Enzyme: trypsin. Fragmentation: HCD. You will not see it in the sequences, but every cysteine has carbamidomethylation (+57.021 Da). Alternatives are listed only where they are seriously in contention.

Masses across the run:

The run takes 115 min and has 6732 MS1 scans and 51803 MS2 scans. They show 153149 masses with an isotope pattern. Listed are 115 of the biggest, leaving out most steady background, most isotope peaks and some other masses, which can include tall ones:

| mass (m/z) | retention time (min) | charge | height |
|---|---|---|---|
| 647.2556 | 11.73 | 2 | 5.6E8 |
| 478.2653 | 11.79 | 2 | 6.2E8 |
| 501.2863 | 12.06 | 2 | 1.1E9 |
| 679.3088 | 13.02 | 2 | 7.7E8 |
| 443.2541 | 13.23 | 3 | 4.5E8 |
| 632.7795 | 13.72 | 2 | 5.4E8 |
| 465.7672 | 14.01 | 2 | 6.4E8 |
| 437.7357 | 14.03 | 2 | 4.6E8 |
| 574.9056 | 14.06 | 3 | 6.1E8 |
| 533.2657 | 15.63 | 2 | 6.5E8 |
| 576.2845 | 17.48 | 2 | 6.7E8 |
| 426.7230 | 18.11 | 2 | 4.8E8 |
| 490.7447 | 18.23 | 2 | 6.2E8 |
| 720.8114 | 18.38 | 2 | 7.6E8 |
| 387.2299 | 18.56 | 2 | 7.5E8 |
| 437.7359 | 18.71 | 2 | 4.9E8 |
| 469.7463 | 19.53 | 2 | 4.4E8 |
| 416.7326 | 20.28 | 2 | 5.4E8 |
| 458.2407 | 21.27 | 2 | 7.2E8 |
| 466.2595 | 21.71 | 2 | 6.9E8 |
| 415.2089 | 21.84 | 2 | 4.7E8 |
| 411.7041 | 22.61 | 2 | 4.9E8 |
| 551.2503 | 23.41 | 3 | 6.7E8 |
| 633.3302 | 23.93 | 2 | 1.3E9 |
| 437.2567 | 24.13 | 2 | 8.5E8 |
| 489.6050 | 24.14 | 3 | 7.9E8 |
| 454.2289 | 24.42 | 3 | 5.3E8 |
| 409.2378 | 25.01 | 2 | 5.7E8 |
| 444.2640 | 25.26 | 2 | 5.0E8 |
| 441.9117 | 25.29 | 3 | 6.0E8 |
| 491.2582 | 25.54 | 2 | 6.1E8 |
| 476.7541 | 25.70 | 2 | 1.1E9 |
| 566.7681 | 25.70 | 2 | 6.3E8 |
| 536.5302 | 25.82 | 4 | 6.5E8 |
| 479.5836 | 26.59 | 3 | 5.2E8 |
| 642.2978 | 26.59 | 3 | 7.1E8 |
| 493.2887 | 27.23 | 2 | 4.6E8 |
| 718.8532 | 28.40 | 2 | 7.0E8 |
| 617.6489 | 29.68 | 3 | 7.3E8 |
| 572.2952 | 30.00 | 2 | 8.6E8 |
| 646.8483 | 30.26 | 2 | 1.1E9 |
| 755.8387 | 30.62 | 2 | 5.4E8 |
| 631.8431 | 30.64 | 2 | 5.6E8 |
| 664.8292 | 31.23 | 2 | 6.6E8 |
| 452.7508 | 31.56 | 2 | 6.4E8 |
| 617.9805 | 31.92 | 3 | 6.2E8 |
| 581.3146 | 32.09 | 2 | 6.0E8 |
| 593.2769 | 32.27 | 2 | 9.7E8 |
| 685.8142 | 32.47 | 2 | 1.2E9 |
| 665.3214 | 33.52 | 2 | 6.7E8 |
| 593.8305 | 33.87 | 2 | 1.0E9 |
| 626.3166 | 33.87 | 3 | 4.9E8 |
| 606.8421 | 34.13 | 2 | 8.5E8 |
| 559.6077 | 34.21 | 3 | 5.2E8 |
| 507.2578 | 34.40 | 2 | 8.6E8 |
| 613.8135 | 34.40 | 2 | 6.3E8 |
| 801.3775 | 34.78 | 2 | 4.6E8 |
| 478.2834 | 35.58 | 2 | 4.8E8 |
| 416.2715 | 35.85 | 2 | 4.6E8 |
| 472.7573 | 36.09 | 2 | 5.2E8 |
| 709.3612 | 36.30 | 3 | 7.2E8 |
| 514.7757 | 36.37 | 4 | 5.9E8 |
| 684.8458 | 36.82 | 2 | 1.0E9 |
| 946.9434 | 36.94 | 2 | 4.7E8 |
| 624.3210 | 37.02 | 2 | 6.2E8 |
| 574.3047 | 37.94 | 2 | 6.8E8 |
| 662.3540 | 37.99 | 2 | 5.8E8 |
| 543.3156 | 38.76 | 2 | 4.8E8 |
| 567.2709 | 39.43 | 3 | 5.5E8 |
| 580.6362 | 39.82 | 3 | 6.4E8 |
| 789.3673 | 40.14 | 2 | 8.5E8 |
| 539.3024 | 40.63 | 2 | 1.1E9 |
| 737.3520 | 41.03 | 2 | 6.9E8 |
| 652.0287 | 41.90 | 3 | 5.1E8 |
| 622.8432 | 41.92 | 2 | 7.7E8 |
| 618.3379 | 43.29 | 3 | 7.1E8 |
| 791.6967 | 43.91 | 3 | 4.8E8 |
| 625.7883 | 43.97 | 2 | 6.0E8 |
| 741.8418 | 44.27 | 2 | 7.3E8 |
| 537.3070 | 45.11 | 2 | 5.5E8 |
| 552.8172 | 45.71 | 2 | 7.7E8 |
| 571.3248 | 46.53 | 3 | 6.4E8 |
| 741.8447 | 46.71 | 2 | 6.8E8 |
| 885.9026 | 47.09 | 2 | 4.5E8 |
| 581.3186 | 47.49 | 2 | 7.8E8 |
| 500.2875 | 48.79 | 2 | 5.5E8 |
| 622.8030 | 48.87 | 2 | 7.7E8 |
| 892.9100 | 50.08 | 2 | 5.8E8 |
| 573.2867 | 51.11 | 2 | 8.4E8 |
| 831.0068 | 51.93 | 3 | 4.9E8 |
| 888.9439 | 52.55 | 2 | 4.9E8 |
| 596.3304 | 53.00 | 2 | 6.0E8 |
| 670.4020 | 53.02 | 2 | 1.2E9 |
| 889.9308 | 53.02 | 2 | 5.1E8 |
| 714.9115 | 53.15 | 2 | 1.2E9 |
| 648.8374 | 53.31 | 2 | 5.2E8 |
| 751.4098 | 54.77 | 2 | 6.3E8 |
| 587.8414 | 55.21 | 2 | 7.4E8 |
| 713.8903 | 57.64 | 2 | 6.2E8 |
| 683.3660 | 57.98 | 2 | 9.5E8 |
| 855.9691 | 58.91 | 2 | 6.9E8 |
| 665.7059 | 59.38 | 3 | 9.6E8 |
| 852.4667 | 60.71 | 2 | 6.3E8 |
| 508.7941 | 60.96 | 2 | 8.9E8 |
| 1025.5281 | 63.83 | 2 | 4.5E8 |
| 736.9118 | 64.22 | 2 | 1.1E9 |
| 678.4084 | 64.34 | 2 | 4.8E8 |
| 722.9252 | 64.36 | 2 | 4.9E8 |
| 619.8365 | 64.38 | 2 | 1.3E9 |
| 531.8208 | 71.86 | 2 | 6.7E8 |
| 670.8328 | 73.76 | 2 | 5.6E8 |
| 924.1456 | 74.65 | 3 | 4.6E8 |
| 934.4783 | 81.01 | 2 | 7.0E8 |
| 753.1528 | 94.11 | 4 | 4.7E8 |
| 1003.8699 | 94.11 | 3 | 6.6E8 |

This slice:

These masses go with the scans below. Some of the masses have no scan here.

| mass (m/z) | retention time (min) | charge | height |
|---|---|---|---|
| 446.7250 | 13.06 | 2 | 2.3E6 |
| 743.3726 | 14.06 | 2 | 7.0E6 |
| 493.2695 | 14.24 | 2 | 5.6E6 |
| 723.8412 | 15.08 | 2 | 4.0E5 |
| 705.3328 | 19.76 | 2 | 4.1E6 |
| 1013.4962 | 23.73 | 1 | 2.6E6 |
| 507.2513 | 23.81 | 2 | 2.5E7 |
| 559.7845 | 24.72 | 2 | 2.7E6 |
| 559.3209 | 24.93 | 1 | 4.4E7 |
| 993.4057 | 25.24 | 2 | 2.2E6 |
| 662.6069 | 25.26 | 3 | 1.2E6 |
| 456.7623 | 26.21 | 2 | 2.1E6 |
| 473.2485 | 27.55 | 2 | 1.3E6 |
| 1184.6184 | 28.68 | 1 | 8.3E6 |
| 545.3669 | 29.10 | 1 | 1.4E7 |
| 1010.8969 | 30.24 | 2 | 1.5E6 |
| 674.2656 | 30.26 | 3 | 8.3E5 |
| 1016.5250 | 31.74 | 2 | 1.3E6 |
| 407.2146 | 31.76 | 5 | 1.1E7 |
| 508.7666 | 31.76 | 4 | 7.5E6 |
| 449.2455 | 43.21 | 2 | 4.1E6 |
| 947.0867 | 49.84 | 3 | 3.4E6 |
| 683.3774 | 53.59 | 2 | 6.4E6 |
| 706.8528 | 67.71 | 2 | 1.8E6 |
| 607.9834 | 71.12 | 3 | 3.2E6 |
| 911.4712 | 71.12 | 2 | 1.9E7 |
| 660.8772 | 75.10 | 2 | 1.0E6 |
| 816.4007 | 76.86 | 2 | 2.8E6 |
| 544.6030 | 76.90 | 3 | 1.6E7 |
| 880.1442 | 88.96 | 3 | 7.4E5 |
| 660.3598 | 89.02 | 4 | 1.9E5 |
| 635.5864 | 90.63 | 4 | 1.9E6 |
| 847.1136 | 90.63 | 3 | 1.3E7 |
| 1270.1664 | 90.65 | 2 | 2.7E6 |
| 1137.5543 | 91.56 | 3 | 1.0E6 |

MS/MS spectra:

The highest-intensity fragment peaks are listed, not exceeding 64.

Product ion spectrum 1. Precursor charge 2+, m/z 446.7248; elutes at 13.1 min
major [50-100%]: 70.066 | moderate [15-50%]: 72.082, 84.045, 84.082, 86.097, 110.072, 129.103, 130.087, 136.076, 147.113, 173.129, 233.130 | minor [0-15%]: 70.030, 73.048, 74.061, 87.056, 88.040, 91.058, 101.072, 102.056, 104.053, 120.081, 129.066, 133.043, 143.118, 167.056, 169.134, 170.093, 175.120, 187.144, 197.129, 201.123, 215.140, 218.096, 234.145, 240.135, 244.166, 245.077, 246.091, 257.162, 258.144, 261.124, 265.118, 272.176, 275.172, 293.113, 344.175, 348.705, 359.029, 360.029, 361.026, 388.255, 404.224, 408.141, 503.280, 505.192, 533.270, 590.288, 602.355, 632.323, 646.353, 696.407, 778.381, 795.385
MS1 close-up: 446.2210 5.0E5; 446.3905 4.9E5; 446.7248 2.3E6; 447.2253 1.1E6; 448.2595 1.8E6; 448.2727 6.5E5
Peak labels:
70.066,imm(P)
86.097,imm(L/I)
84.082,imm(K-NH3)
129.103,y1-H2O
136.076,imm(Y)
147.113,y1
84.045,imm(E-H2O)
233.130,a2
130.087,y1-NH3
101.072,imm(Q)
88.040,imm(D)
258.144,y2-NH3
505.192,b4
265.118,internal YE-CO
102.056,imm(E)
795.385,y6
261.124,b2
275.172,y2
408.141,internal YED
632.323,y5
293.113,internal YE
503.280,y4
257.162,y2-H2O
388.255,y3
245.077,internal ED
Top hit: PYEDIQK (confident, 99%)

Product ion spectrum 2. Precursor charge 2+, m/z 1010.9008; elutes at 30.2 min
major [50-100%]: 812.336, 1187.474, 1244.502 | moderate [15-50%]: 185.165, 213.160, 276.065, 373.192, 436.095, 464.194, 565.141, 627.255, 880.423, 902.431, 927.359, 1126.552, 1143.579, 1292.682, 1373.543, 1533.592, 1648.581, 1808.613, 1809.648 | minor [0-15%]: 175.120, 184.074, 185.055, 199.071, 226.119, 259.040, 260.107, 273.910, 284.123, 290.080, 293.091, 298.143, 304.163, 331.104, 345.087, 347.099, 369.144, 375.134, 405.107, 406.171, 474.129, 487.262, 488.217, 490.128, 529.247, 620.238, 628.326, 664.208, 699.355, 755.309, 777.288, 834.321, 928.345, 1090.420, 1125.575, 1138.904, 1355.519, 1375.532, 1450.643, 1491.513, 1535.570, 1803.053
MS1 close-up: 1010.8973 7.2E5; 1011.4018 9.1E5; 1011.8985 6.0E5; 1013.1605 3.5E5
Peak labels:
1244.502,y10
812.336,y6
1187.474,y9
276.065,internal CD
185.165,a2
627.255,y4
927.359,y7
436.095,internal CDC
464.194,y3
1373.543,y11
213.160,b2
1648.581,y13
1808.613,y14
1533.592,y12
373.192,b3
565.141,internal CDCE
175.120,y1
290.080,internal CE
1355.519,y11-H2O
375.134,internal VCD
488.217,b4
1090.420,y8
260.107,internal VC
405.107,internal DCE
304.163,y2
347.099,internal CEG
755.309,y5
834.321,b7
777.288,b6
284.123,internal EGP
Top hit: IVCDCEGPYDGQYCER (confident, 99%)

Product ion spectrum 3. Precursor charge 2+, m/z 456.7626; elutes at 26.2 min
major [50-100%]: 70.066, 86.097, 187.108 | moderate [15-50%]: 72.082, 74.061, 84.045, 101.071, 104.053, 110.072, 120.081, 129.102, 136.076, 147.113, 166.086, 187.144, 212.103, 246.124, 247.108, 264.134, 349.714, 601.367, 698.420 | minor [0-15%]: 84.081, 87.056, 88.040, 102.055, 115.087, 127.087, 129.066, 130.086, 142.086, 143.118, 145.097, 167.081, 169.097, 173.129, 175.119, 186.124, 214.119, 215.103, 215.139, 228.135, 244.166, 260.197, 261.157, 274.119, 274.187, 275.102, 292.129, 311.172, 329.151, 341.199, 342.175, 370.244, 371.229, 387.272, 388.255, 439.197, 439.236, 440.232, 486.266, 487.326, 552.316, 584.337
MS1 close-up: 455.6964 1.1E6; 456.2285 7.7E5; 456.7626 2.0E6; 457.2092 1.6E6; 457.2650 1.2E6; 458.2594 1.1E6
Peak labels:
187.108,a2
70.066,imm(P)
86.097,imm(L/I)
349.714,y6 2+
72.082,imm(V)
698.420,y6
84.045,imm(Q-NH3)
147.113,y1
129.102,y1-H2O
601.367,y5
101.071,imm(Q)
212.103,internal PN
130.086,y1-NH3
84.081,imm(K-NH3)
215.103,b2
487.326,y4
311.172,internal VPN
88.040,a1
260.197,y2
341.199,y6-NH3 2+
388.255,y3
552.316,internal PNVQI
370.244,y3-H2O
342.175,internal NVQ
371.229,y3-NH3
186.124,internal NV-CO
228.135,internal VQ
214.119,internal NV
584.337,y5-NH3
244.166,y4 2+
87.056,imm(N)
Top hit: DVPNVQIK (confident, 99%)

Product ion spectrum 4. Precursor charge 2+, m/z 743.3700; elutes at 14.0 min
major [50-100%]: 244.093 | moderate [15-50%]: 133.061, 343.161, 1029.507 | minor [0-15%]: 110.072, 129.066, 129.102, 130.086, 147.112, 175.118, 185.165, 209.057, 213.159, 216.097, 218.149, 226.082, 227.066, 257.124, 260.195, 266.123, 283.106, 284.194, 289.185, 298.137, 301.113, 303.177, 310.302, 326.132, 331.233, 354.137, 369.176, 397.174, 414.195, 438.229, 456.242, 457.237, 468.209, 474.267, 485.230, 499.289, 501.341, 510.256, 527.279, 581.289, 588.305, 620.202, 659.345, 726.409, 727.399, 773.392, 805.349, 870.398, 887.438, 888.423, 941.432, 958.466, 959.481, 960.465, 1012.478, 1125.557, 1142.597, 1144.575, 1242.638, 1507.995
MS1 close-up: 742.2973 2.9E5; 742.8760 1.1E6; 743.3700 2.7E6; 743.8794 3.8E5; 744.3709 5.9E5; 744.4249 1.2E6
Peak labels:
244.093,b2
343.161,b3
1029.507,y11
958.466,y10
1142.597,y12
887.438,y9
227.066,b2-NH3
588.305,y6
474.267,y5
218.149,y2
147.112,y1
129.102,y1-H2O
456.242,b4
216.097,a2
527.279,b5
130.086,y1-NH3
773.392,y8
185.165,internal VL-CO
226.082,b2-H2O
457.237,y5-NH3
870.398,y9-NH3
659.345,y7
213.159,internal VL
941.432,y10-NH3
510.256,b5-NH3
1125.557,y12-NH3
1012.478,y11-NH3
289.185,y3
499.289,a5
257.124,internal AAN
326.132,b3-NH3
581.289,b6-NH3
438.229,b4-H2O
284.194,internal VLA
Top hit: DQVLAANNANGQAAK as its M+1 isotope (fairly confident, 90%)

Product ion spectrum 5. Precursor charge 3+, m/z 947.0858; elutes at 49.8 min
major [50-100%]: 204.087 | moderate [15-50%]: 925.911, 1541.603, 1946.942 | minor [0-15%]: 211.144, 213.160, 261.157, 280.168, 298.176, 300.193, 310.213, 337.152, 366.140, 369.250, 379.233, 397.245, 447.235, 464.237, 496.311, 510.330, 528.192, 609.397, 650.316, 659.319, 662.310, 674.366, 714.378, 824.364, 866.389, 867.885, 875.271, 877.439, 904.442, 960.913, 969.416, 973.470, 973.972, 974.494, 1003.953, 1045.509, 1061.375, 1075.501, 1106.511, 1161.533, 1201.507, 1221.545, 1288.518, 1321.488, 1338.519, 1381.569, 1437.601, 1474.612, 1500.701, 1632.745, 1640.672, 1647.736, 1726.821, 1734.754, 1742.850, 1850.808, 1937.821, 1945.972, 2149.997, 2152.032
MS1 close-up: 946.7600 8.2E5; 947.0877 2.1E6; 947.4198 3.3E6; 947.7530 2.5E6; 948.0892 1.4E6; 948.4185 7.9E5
Peak labels:
204.087,HexNAc
1946.942,Y0
824.364,y13 2+
1338.519,y10
213.160,b2
366.140,HexHexNAc
298.176,internal SPL
867.885,y14 2+
397.245,b4
211.144,internal PL
973.972,Y0 2+
510.330,b5
310.213,internal PLV
609.397,b6
1075.501,Y1 2+
1647.736,y13
1734.754,y14
261.157,y2
369.250,a4
300.193,b3
447.235,y3
1437.601,y11
674.366,y5
1500.701,b13
2149.997,Y1
528.192,Hex2HexNAc
379.233,b4-H2O
280.168,internal SPL-H2O
1321.488,y10-NH3
Top hit: IVSPLVCCDNDNLWN[Glycan:HexNAc2Hex3]K (fairly confident, 90%)

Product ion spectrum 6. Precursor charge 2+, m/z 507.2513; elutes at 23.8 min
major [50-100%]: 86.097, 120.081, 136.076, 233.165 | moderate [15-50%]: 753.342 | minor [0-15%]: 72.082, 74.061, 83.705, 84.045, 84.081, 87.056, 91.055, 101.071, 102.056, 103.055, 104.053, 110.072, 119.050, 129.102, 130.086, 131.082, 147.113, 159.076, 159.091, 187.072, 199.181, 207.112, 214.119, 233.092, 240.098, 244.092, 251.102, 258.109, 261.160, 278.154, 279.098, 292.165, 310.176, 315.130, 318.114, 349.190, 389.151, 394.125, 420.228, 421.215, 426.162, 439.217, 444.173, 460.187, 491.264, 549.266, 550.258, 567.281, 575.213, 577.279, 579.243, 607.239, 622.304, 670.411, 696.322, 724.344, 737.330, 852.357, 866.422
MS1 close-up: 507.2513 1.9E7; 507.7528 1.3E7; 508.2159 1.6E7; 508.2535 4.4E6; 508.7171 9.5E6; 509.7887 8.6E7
Peak labels:
120.081,imm(F)
233.165,a2
86.097,imm(L/I)
136.076,imm(Y)
753.342,y6
310.176,y2
147.113,y1
444.173,internal GEQE
129.102,y1-H2O
258.109,internal EQ
315.130,internal GEQ
84.081,imm(K-NH3)
187.072,internal GE
101.071,imm(Q)
261.160,b2
130.086,y1-NH3
84.045,imm(E-H2O)
866.422,y7
159.076,internal GE-CO
439.217,y3
567.281,y4
550.258,y4-NH3
240.098,internal EQ-H2O
102.056,imm(E)
549.266,y4-H2O
292.165,y2-H2O
696.322,y5
Top hit: FIGEQEYK (confident, 99%)
Probable co-eluting peptide: YDDMAAAMK, charge 2, m/z 508.22; its peaks: y2 278.154, b2 279.098, y3 349.190, b3 394.125, y4 420.228, y5 491.264, y6 622.304, y7 737.330, y8 852.357

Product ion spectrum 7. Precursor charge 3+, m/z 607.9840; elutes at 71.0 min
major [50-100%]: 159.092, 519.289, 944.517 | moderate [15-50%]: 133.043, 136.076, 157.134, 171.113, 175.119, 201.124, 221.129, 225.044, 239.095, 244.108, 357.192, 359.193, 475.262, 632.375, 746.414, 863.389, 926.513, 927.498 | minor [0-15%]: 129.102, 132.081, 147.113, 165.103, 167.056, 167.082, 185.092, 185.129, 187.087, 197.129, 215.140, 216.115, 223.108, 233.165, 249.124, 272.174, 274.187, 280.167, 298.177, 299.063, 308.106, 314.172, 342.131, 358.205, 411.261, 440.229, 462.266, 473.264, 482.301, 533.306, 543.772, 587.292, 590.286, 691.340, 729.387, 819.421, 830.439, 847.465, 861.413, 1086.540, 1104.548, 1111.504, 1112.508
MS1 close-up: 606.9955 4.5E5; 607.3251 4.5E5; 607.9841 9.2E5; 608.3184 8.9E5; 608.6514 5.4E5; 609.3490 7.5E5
Peak labels:
519.289,y5
159.092,imm(W)
944.517,y9
746.414,y7
357.192,b3
632.375,y6
175.119,y1
133.043,imm(C(cam))
359.193,internal LGST
244.108,internal GW
171.113,b2
221.129,internal TF-CO
927.498,y9-NH3
926.513,y9-H2O
201.124,internal TV
847.465,y8
462.266,y4
249.124,internal TF
543.772,y10-H2O 2+
308.106,internal FC
1104.548,y10
830.439,y8-NH3
729.387,y7-NH3
215.140,internal LT
197.129,internal LT-H2O
1086.540,y10-H2O
274.187,y2
216.115,internal GW-CO
358.205,y3-NH3
Top hit: LGWLTFCPTNLGSTVR (confident, 99%)

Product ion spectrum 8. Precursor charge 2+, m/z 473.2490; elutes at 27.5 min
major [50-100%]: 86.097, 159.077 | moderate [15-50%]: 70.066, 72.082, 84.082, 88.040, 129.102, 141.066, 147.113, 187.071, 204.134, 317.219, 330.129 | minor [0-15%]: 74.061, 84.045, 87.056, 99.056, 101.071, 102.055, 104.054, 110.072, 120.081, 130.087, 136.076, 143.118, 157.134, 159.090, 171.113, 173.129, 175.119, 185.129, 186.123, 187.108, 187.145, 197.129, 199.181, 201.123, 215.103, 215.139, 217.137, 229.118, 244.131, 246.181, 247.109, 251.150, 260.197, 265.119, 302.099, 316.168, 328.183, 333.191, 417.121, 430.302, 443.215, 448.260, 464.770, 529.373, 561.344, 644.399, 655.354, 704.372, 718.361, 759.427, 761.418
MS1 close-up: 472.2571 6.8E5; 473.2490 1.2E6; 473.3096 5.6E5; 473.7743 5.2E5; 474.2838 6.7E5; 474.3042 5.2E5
Peak labels:
86.097,imm(L/I)
159.077,a2
72.082,imm(V)
204.134,y2
187.071,b2
147.113,y1
317.219,y3
129.102,y1-H2O
330.129,internal DDV
84.082,imm(K-NH3)
88.040,a1
759.427,y7
130.087,y1-NH3
443.215,internal DDVI
143.118,internal IG-CO
430.302,y4
187.108,y2-NH3
644.399,y6
417.121,b4
186.123,y2-H2O
529.373,y5
302.099,b3
215.103,internal DV
171.113,internal IG
Top hit: DADDVIIGK (confident, 99%)

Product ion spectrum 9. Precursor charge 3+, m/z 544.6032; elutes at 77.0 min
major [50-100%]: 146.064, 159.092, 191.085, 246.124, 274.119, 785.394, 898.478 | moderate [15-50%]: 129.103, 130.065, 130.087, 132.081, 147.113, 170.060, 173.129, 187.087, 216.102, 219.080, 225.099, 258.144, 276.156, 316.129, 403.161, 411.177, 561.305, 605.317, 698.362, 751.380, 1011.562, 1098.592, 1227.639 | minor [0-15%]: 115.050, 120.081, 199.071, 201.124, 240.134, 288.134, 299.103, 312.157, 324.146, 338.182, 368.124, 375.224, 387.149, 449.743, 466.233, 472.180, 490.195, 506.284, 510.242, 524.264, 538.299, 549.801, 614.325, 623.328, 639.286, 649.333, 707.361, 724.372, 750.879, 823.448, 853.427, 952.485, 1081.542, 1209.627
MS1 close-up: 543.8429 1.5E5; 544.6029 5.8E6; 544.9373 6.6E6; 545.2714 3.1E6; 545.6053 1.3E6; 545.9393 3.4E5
Peak labels:
159.092,imm(W)
785.394,y6
246.124,internal SW-CO
274.119,internal SW
191.085,a2
898.478,y7
1098.592,y9
561.305,y4
698.362,y5
258.144,y2-H2O
1227.639,y10
276.156,y2
411.177,internal SHW
225.099,internal SH
147.113,y1
219.080,b2
173.129,internal SL-CO
403.161,internal SWE
316.129,internal WE
1011.562,y8
129.103,y1-H2O
130.087,y1-NH3
605.317,y10-H2O 2+
751.380,y12 2+ isotope
375.224,y3
614.325,y10 2+
549.801,y9 2+
750.879,y12 2+
707.361,y11 2+
324.146,internal HW
201.124,internal SL
288.134,internal WE-CO
524.264,internal LSHW
510.242,internal SHWV
449.743,y7 2+
506.284,y8 2+
338.182,internal LSH
1209.627,y10-H2O
490.195,internal SWES
387.149,b3-H2O
Top hit: MSWESLLSHWVEK (confident, 99%)

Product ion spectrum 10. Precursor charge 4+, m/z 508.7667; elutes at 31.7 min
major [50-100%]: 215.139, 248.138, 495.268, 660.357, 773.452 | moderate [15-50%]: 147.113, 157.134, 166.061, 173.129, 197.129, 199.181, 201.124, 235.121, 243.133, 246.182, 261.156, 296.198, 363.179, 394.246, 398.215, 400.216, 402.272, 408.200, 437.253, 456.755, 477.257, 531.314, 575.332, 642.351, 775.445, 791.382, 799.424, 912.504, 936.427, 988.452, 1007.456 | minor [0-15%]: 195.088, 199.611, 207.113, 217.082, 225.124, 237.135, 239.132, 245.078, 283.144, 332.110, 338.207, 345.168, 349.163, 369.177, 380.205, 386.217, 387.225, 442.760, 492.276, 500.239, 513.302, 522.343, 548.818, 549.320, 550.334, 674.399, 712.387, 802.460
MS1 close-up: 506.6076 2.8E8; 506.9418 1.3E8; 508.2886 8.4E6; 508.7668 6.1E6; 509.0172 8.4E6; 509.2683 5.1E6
Peak labels:
495.268,y5
248.138,y5 2+
261.156,y3
398.215,y4
173.129,a2
1007.456,y9
201.124,b2
147.113,y1
363.179,internal HPQ
936.427,y8
775.445,b7
912.504,b8
456.755,b8 2+
296.198,b3-H2O
437.253,internal SLVH
522.343,a5
199.611,y4 2+
513.302,b9 2+
380.205,y4-H2O
349.163,internal PHGG
549.320,b10 2+ isotope
500.239,internal HPQH
548.818,b10 2+
550.334,b5
Top hit: LSLVHPQHIAYYDPHGGK (confident, 99%)

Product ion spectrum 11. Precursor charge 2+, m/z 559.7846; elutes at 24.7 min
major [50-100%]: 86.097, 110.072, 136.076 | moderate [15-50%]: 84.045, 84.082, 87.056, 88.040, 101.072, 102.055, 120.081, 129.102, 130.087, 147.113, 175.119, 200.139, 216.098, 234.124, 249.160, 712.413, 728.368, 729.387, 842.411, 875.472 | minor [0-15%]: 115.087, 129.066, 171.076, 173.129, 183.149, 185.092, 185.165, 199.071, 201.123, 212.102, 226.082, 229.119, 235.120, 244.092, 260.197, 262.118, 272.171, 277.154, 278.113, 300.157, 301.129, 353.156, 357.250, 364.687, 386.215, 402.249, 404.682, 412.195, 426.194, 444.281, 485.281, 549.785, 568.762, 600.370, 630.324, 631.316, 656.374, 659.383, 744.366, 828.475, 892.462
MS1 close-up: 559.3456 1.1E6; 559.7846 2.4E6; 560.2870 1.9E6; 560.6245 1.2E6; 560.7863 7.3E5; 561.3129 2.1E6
Peak labels:
136.076,imm(Y)
86.097,imm(L/I)
249.160,a2
728.368,y6
175.119,y1
842.411,y7
87.056,imm(N)
88.040,imm(D)
364.687,y6 2+
277.154,b2
631.316,y5
402.249,y3
Top hit: LYNPNDLNR (confident, 98%)
Probable co-eluting peptide: TNHYTPHVEGVSPLK, charge 3, m/z 560.29; its peaks: y1 147.113, b2 216.098, y2 260.197, b3 353.156, y3 357.250, y4 444.281, y6 600.370

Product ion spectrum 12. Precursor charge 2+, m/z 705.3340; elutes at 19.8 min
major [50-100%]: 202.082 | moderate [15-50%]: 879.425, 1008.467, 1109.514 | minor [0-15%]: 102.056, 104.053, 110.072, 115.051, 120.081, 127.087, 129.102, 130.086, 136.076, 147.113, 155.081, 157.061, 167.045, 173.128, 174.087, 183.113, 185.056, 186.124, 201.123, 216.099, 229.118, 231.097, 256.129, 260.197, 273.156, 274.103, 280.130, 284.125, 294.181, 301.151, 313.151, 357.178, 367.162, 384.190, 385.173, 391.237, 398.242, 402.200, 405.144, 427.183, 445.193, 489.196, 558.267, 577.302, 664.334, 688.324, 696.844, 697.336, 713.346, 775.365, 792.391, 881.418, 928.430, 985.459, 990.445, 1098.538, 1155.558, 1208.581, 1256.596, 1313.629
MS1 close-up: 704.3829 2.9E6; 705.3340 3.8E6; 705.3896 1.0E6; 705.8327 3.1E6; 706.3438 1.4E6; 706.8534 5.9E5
Peak labels:
202.082,b2
1109.514,y10
879.425,y8
1008.467,y9
301.151,b3
147.113,y1
185.056,b2-NH3
664.334,y6
129.102,y1-H2O
260.197,y2
577.302,y5
391.237,y3
1208.581,y11
130.086,y1-NH3
385.173,b4-NH3
201.123,internal VT
384.190,b4-H2O
174.087,a2
273.156,a3
402.200,b4
792.391,y7
231.097,internal TE
216.099,internal SQ
775.365,y7-NH3
183.113,internal VT-H2O
274.103,internal SGE
173.128,internal VT-CO
405.144,internal SGEM
284.125,b3-NH3
102.056,imm(E)
104.053,imm(M)
Top hit: SNVTESQSGEMLK (confident, 99%)

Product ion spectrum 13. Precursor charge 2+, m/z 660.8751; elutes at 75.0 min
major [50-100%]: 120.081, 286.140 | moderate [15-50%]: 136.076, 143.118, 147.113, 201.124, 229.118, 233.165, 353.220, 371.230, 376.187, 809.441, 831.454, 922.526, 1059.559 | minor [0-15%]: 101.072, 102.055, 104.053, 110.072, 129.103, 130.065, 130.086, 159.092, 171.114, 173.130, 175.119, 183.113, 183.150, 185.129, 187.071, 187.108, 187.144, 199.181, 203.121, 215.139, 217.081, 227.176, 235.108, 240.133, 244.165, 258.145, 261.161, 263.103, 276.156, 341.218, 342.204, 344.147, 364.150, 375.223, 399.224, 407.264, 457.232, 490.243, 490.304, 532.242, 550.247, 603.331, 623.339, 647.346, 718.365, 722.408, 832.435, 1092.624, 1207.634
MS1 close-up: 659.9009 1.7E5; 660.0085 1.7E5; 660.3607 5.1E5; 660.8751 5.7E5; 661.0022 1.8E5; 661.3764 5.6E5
Peak labels:
120.081,imm(F)
286.140,b3
233.165,internal FI-CO
229.118,b2
922.526,y8
376.187,internal DFI
201.124,a2
809.441,y7
147.113,y1
143.118,internal GI-CO
371.230,a4
258.145,a3
261.161,internal FI
129.103,y1-H2O
130.086,y1-NH3
623.339,y5
399.224,b4
407.264,y3
1092.624,y10
364.150,internal TDF
722.408,y6
187.108,internal SV
263.103,internal DF
199.181,internal IL-CO
227.176,internal IL
171.114,internal GI
217.081,internal TD
235.108,internal DF-CO
Top hit: LDGILSVTDFIK (confident, 99%)

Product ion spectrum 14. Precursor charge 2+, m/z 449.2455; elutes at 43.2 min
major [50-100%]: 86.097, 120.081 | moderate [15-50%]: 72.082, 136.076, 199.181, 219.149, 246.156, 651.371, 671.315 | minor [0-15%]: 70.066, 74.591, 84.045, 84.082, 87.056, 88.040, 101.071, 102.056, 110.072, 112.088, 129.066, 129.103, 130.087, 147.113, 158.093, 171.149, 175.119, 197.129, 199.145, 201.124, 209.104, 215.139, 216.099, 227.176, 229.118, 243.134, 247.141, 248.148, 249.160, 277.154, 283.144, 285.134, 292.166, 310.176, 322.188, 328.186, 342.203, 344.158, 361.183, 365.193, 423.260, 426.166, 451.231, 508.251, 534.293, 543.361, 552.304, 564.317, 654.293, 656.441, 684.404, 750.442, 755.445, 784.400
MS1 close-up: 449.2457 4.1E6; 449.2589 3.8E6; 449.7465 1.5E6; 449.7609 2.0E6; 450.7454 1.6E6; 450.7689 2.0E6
Peak labels:
86.097,imm(L/I)
120.081,imm(F)
199.181,a2
246.156,y2
136.076,imm(Y)
671.315,y5
175.119,y1
227.176,b2
508.251,y4
784.400,y6
249.160,internal LY-CO
361.183,y3
158.093,y1-NH3
426.166,internal YFD
88.040,imm(D)
277.154,internal LY
344.158,y3-NH3
112.088,imm(R-NH3)
654.293,y5-NH3
Top hit: LLYFDAR (confident, 99%)
Probable co-eluting peptide: FVVELYK, charge 2, m/z 449.26; its peaks: y1 147.113, y2 310.176, y3 423.260, y4 552.304, y5 651.371, y6 750.442

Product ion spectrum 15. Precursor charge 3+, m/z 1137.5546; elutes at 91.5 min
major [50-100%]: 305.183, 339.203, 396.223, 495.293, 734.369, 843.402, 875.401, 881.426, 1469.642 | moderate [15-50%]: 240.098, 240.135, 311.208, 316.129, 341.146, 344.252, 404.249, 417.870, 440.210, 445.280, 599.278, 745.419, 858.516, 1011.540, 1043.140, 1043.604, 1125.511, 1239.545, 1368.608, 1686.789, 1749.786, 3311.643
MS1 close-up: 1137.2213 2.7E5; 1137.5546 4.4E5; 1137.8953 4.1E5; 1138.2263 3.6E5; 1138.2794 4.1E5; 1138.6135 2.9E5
Peak labels:
734.369,y7
1469.642,y13
305.183,y3
881.426,y8
1239.545,y11
1368.608,y12
1125.511,y10
1011.540,b10
404.249,y4
Top hit: VLNNSEILGAVQQAFADGLTENDEFSQDVSAK as its M+1 isotope (fairly confident, 85%); else none of these (doubtful, 15%)

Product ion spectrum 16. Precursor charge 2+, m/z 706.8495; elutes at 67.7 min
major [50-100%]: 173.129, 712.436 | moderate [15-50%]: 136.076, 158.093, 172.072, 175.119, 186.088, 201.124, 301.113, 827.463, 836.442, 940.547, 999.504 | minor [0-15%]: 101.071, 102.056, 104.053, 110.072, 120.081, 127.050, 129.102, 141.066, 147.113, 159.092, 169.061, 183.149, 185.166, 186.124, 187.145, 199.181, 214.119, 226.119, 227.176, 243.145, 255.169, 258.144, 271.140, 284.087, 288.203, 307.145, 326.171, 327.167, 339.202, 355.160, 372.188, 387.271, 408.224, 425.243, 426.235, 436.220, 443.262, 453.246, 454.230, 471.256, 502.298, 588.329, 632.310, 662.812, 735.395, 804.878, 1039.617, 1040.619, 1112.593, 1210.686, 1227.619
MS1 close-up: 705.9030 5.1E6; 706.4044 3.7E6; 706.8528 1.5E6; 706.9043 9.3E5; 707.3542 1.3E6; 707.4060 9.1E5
Peak labels:
186.088,b2
999.504,y7
175.119,y1
301.113,b3
158.093,a2
136.076,imm(Y)
836.442,y6
120.081,imm(F)
169.061,b2-NH3
735.395,y5
1227.619,y9
588.329,y4
1112.593,y8
159.092,imm(W)
284.087,b3-NH3
288.203,y2
Top hit: NADIYTFWNIR (fairly confident, 90%)
Probable co-eluting peptide: SLGNVIDPLDVIR, charge 2, m/z 705.90; its peaks: b2 201.124, b3 258.144, b4 372.188, y3 387.271, b5 471.256, y4 502.298, y6 712.436, y7 827.463, y8 940.547, y9 1039.617, y11 1210.686

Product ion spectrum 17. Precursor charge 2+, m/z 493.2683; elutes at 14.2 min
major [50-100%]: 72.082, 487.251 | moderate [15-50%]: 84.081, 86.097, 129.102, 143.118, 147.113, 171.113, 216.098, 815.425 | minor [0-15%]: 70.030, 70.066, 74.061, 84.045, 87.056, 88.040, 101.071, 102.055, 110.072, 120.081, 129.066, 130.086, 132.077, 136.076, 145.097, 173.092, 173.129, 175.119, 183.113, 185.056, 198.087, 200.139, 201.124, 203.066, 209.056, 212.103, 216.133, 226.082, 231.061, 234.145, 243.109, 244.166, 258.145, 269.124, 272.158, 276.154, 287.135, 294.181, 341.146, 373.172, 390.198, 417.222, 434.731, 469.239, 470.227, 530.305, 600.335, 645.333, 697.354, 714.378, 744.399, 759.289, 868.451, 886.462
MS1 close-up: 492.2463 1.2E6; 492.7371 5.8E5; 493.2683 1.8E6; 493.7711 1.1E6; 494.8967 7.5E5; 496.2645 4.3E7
Peak labels:
72.082,imm(V)
487.251,y4
143.118,a2
171.113,b2
129.102,y1-H2O
147.113,y1
86.097,imm(L/I)
815.425,y7
84.081,imm(K-NH3)
216.098,internal TN
600.335,y5
70.066,imm(P)
130.086,y1-NH3
74.061,imm(T)
341.146,internal PNE
244.166,a3
87.056,imm(N)
84.045,imm(E-H2O)
714.378,y6
886.462,y8
102.055,imm(E)
434.731,y8-H2O 2+
390.198,y3
145.097,internal AT-CO
212.103,internal PN
276.154,y2
173.092,internal AT
258.145,y2-H2O
470.227,y4-NH3
198.087,internal TN-H2O
469.239,y4-H2O
272.158,b3
269.124,internal ATN-H2O
373.172,y3-NH3
287.135,internal ATN
697.354,y6-NH3
868.451,y8-H2O
Top hit: VATNLPNEK (confident, 99%)

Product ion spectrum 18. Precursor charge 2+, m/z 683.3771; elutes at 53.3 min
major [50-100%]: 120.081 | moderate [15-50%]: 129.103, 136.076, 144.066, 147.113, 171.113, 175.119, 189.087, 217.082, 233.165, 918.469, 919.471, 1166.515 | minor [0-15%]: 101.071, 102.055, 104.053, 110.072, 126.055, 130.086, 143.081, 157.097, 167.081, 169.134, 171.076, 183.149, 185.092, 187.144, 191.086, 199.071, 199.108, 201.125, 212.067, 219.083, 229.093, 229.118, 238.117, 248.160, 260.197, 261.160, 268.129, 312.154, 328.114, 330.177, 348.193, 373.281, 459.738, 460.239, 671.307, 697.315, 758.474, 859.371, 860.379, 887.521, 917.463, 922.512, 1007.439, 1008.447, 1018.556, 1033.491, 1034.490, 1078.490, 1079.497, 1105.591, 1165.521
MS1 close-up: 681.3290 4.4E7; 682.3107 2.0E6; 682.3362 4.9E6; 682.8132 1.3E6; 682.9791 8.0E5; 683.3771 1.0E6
Peak labels:
120.081,imm(F)
233.165,a2
129.103,y1-H2O
147.113,y1
130.086,y1-NH3
261.160,b2
1105.591,y10
887.521,y8
348.193,b3
758.474,y7
104.053,imm(M)
102.055,imm(E)
260.197,y2
373.281,y3
1018.556,y9
Top hit: FLSMEATNVIIK (confident, 99%)

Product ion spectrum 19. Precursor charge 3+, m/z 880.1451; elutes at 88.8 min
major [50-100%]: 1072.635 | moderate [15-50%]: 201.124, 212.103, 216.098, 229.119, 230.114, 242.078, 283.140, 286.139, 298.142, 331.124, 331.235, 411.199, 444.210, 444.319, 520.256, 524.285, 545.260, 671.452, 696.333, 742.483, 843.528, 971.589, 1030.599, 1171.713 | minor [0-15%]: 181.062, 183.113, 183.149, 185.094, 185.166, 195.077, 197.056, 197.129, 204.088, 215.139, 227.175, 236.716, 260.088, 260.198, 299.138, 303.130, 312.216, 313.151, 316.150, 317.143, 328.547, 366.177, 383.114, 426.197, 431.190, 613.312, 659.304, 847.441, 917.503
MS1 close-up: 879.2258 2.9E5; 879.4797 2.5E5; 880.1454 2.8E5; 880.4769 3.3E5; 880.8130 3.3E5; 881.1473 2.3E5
Peak labels:
1072.635,y10
201.124,a2
843.528,y8
229.119,b2
742.483,y7
331.235,y3
411.199,internal PNAQ
444.319,y4
1171.713,y11
216.098,internal SQ
283.140,internal PNA
212.103,internal NP
971.589,y9
545.260,b5
286.139,internal IGD
444.210,b4
298.142,b3-H2O
230.114,internal QT
671.452,y6
524.285,internal PNAQI
659.304,b6
426.197,b4-H2O
260.198,y2
313.151,internal TNP
431.190,internal SQTN
316.150,b3
227.175,internal LI
Top hit: DLSQTNPNAQIGDLVTQTANLIAIK (confident, 99%)

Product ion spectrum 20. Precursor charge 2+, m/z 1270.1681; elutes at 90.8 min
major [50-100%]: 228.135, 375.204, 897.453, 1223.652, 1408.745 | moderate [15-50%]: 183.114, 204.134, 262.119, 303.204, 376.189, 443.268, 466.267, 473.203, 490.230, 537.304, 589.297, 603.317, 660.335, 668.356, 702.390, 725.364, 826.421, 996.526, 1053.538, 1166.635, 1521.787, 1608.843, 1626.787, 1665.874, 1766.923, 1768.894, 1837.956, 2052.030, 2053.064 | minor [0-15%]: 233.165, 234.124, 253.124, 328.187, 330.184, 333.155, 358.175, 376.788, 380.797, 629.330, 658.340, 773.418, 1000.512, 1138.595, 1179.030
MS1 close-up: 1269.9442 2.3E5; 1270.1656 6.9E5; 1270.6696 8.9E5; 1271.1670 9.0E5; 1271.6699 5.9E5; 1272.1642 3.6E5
Peak labels:
375.204,b3
228.135,b2
897.453,y9
1408.745,y15
1223.652,y13
1053.538,y11
1665.874,y18
1837.956,y20
725.364,y7
1766.923,y19
204.134,y2
826.421,y8
466.267,y4
537.304,y5
1608.843,y17
303.204,y3
1521.787,y16
490.230,internal NFID
262.119,internal NF
603.317,b5
1166.635,y12
2052.030,y22
376.189,internal FID
702.390,b6
996.526,y10
668.356,y6
1000.512,b10-H2O
234.124,internal NF-CO
773.418,b7
358.175,b3-NH3
328.187,internal IDV
Top hit: LNFIDVATGSLGQGLGVATGMAYVGK (confident, 99%)

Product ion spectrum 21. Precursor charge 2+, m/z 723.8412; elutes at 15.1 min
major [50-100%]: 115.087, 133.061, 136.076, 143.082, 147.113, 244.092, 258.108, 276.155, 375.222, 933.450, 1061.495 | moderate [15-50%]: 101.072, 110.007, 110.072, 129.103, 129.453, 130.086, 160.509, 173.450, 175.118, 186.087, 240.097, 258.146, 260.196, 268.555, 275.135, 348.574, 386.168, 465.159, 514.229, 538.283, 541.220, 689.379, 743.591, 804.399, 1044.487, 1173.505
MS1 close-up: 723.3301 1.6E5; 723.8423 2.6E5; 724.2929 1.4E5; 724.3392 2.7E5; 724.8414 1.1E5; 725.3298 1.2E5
Peak labels:
143.082,b2
933.450,y8
147.113,y1
244.092,internal DQ
115.087,a2
276.155,y2
375.222,y3
258.108,b3
1061.495,y9
258.146,y2-H2O
129.103,y1-H2O
1044.487,y9-NH3
514.229,b5
689.379,y6
101.072,imm(Q)
386.168,b4
804.399,y7
130.086,y1-NH3
240.097,b3-H2O
Top hit: AADQQEDNSLVEK (confident, 99%)

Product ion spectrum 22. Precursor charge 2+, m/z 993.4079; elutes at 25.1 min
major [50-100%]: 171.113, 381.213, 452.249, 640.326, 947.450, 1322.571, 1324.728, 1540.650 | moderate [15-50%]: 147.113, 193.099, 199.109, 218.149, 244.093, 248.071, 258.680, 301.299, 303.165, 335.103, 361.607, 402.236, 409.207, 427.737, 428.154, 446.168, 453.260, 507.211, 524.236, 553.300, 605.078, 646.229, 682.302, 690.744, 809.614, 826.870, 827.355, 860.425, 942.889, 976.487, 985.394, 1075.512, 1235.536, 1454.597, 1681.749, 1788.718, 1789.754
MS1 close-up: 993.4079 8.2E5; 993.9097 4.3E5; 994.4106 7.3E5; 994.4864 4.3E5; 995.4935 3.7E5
Peak labels:
640.326,y6
1322.571,y12
452.249,y4
381.213,y3
1540.650,y14
171.113,a2
947.450,y9
218.149,y2
199.109,b2
1235.536,y11
860.425,y8
553.300,y5
942.889,y17 2+
446.168,b4
1075.512,y10
147.113,y1
646.229,b6-H2O
248.071,internal SC
428.154,b4-H2O
335.103,internal SCS
Top hit: TPSCSMSCQSGYSTAYAK (confident, 99%)

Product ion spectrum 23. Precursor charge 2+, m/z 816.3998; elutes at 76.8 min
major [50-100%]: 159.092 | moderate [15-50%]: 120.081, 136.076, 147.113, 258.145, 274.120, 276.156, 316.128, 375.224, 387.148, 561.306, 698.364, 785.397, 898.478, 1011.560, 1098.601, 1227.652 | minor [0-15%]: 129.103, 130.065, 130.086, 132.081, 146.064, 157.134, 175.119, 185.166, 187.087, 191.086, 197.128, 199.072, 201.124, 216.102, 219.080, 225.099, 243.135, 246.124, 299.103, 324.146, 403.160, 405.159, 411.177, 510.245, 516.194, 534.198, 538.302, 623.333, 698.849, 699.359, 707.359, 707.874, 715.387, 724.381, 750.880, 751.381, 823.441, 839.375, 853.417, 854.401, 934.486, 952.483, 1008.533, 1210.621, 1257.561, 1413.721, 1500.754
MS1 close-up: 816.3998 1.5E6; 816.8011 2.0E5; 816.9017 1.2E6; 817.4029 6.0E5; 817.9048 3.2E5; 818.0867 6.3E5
The same neutral mass as scan 9, at another charge and at about the same time. The peaks in common include scan 9's y5, y6, y7, y8, y9, y10, y11 2+ and y12 2+.
Peak labels:
159.092,imm(W)
1098.601,y9
785.397,y6
898.478,y7
387.148,b3-H2O
1227.652,y10
258.145,y2-H2O
1011.560,y8
561.306,y4
147.113,y1
274.120,internal SW
698.364,y5
276.156,y2
375.224,y3
316.128,internal WE
129.103,y1-H2O
403.160,internal SWE
130.086,y1-NH3
751.381,y12 2+ isotope
191.086,a2
246.124,internal SW-CO
411.177,internal SHW
324.146,internal HW
225.099,internal SH
707.359,y11 2+
698.849,y11-NH3 2+
1413.721,y11
405.159,b3
219.080,b2
1210.621,y10-NH3
201.124,internal SL
750.880,y12 2+
510.245,internal SHWV
516.194,b4-H2O
1500.754,y12
534.198,b4
Top hit: MSWESLLSHWVEK (confident, 99%)

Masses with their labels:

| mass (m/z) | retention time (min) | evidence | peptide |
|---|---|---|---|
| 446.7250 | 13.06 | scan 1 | PYEDIQK |
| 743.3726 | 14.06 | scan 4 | DQVLAANNANGQAAK as its M+1 isotope |
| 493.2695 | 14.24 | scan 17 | VATNLPNEK |
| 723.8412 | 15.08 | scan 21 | AADQQEDNSLVEK |
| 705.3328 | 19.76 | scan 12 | SNVTESQSGEMLK |
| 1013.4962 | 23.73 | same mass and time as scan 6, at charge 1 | FIGEQEYK |
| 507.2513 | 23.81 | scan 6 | FIGEQEYK |
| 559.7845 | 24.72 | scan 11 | LYNPNDLNR |
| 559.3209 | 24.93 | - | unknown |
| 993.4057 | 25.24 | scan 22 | TPSCSMSCQSGYSTAYAK |
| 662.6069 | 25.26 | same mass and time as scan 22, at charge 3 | TPSCSMSCQSGYSTAYAK |
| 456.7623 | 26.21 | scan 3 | DVPNVQIK |
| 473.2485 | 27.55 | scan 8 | DADDVIIGK |
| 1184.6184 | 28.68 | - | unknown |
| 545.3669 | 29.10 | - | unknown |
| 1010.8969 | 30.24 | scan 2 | IVCDCEGPYDGQYCER |
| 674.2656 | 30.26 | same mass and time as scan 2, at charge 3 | IVCDCEGPYDGQYCER |
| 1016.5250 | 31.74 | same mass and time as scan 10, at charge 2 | LSLVHPQHIAYYDPHGGK |
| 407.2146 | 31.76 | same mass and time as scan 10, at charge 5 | LSLVHPQHIAYYDPHGGK |
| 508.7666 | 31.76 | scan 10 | LSLVHPQHIAYYDPHGGK |
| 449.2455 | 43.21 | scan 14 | LLYFDAR |
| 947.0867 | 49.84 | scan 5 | IVSPLVCCDNDNLWN[Glycan:HexNAc2Hex3]K |
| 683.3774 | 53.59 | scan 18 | FLSMEATNVIIK |
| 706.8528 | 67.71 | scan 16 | NADIYTFWNIR |
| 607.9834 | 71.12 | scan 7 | LGWLTFCPTNLGSTVR |
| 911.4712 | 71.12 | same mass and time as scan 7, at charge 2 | LGWLTFCPTNLGSTVR |
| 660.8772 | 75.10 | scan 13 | LDGILSVTDFIK |
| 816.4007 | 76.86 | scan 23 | MSWESLLSHWVEK |
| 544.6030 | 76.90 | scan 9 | MSWESLLSHWVEK |
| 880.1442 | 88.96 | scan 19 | DLSQTNPNAQIGDLVTQTANLIAIK |
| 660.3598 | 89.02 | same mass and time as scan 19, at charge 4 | DLSQTNPNAQIGDLVTQTANLIAIK |
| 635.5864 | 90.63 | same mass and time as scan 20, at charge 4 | LNFIDVATGSLGQGLGVATGMAYVGK |
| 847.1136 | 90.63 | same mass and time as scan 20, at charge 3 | LNFIDVATGSLGQGLGVATGMAYVGK |
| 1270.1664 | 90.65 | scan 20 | LNFIDVATGSLGQGLGVATGMAYVGK |
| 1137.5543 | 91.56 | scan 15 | VLNNSEILGAVQQAFADGLTENDEFSQDVSAK as its M+1 isotope |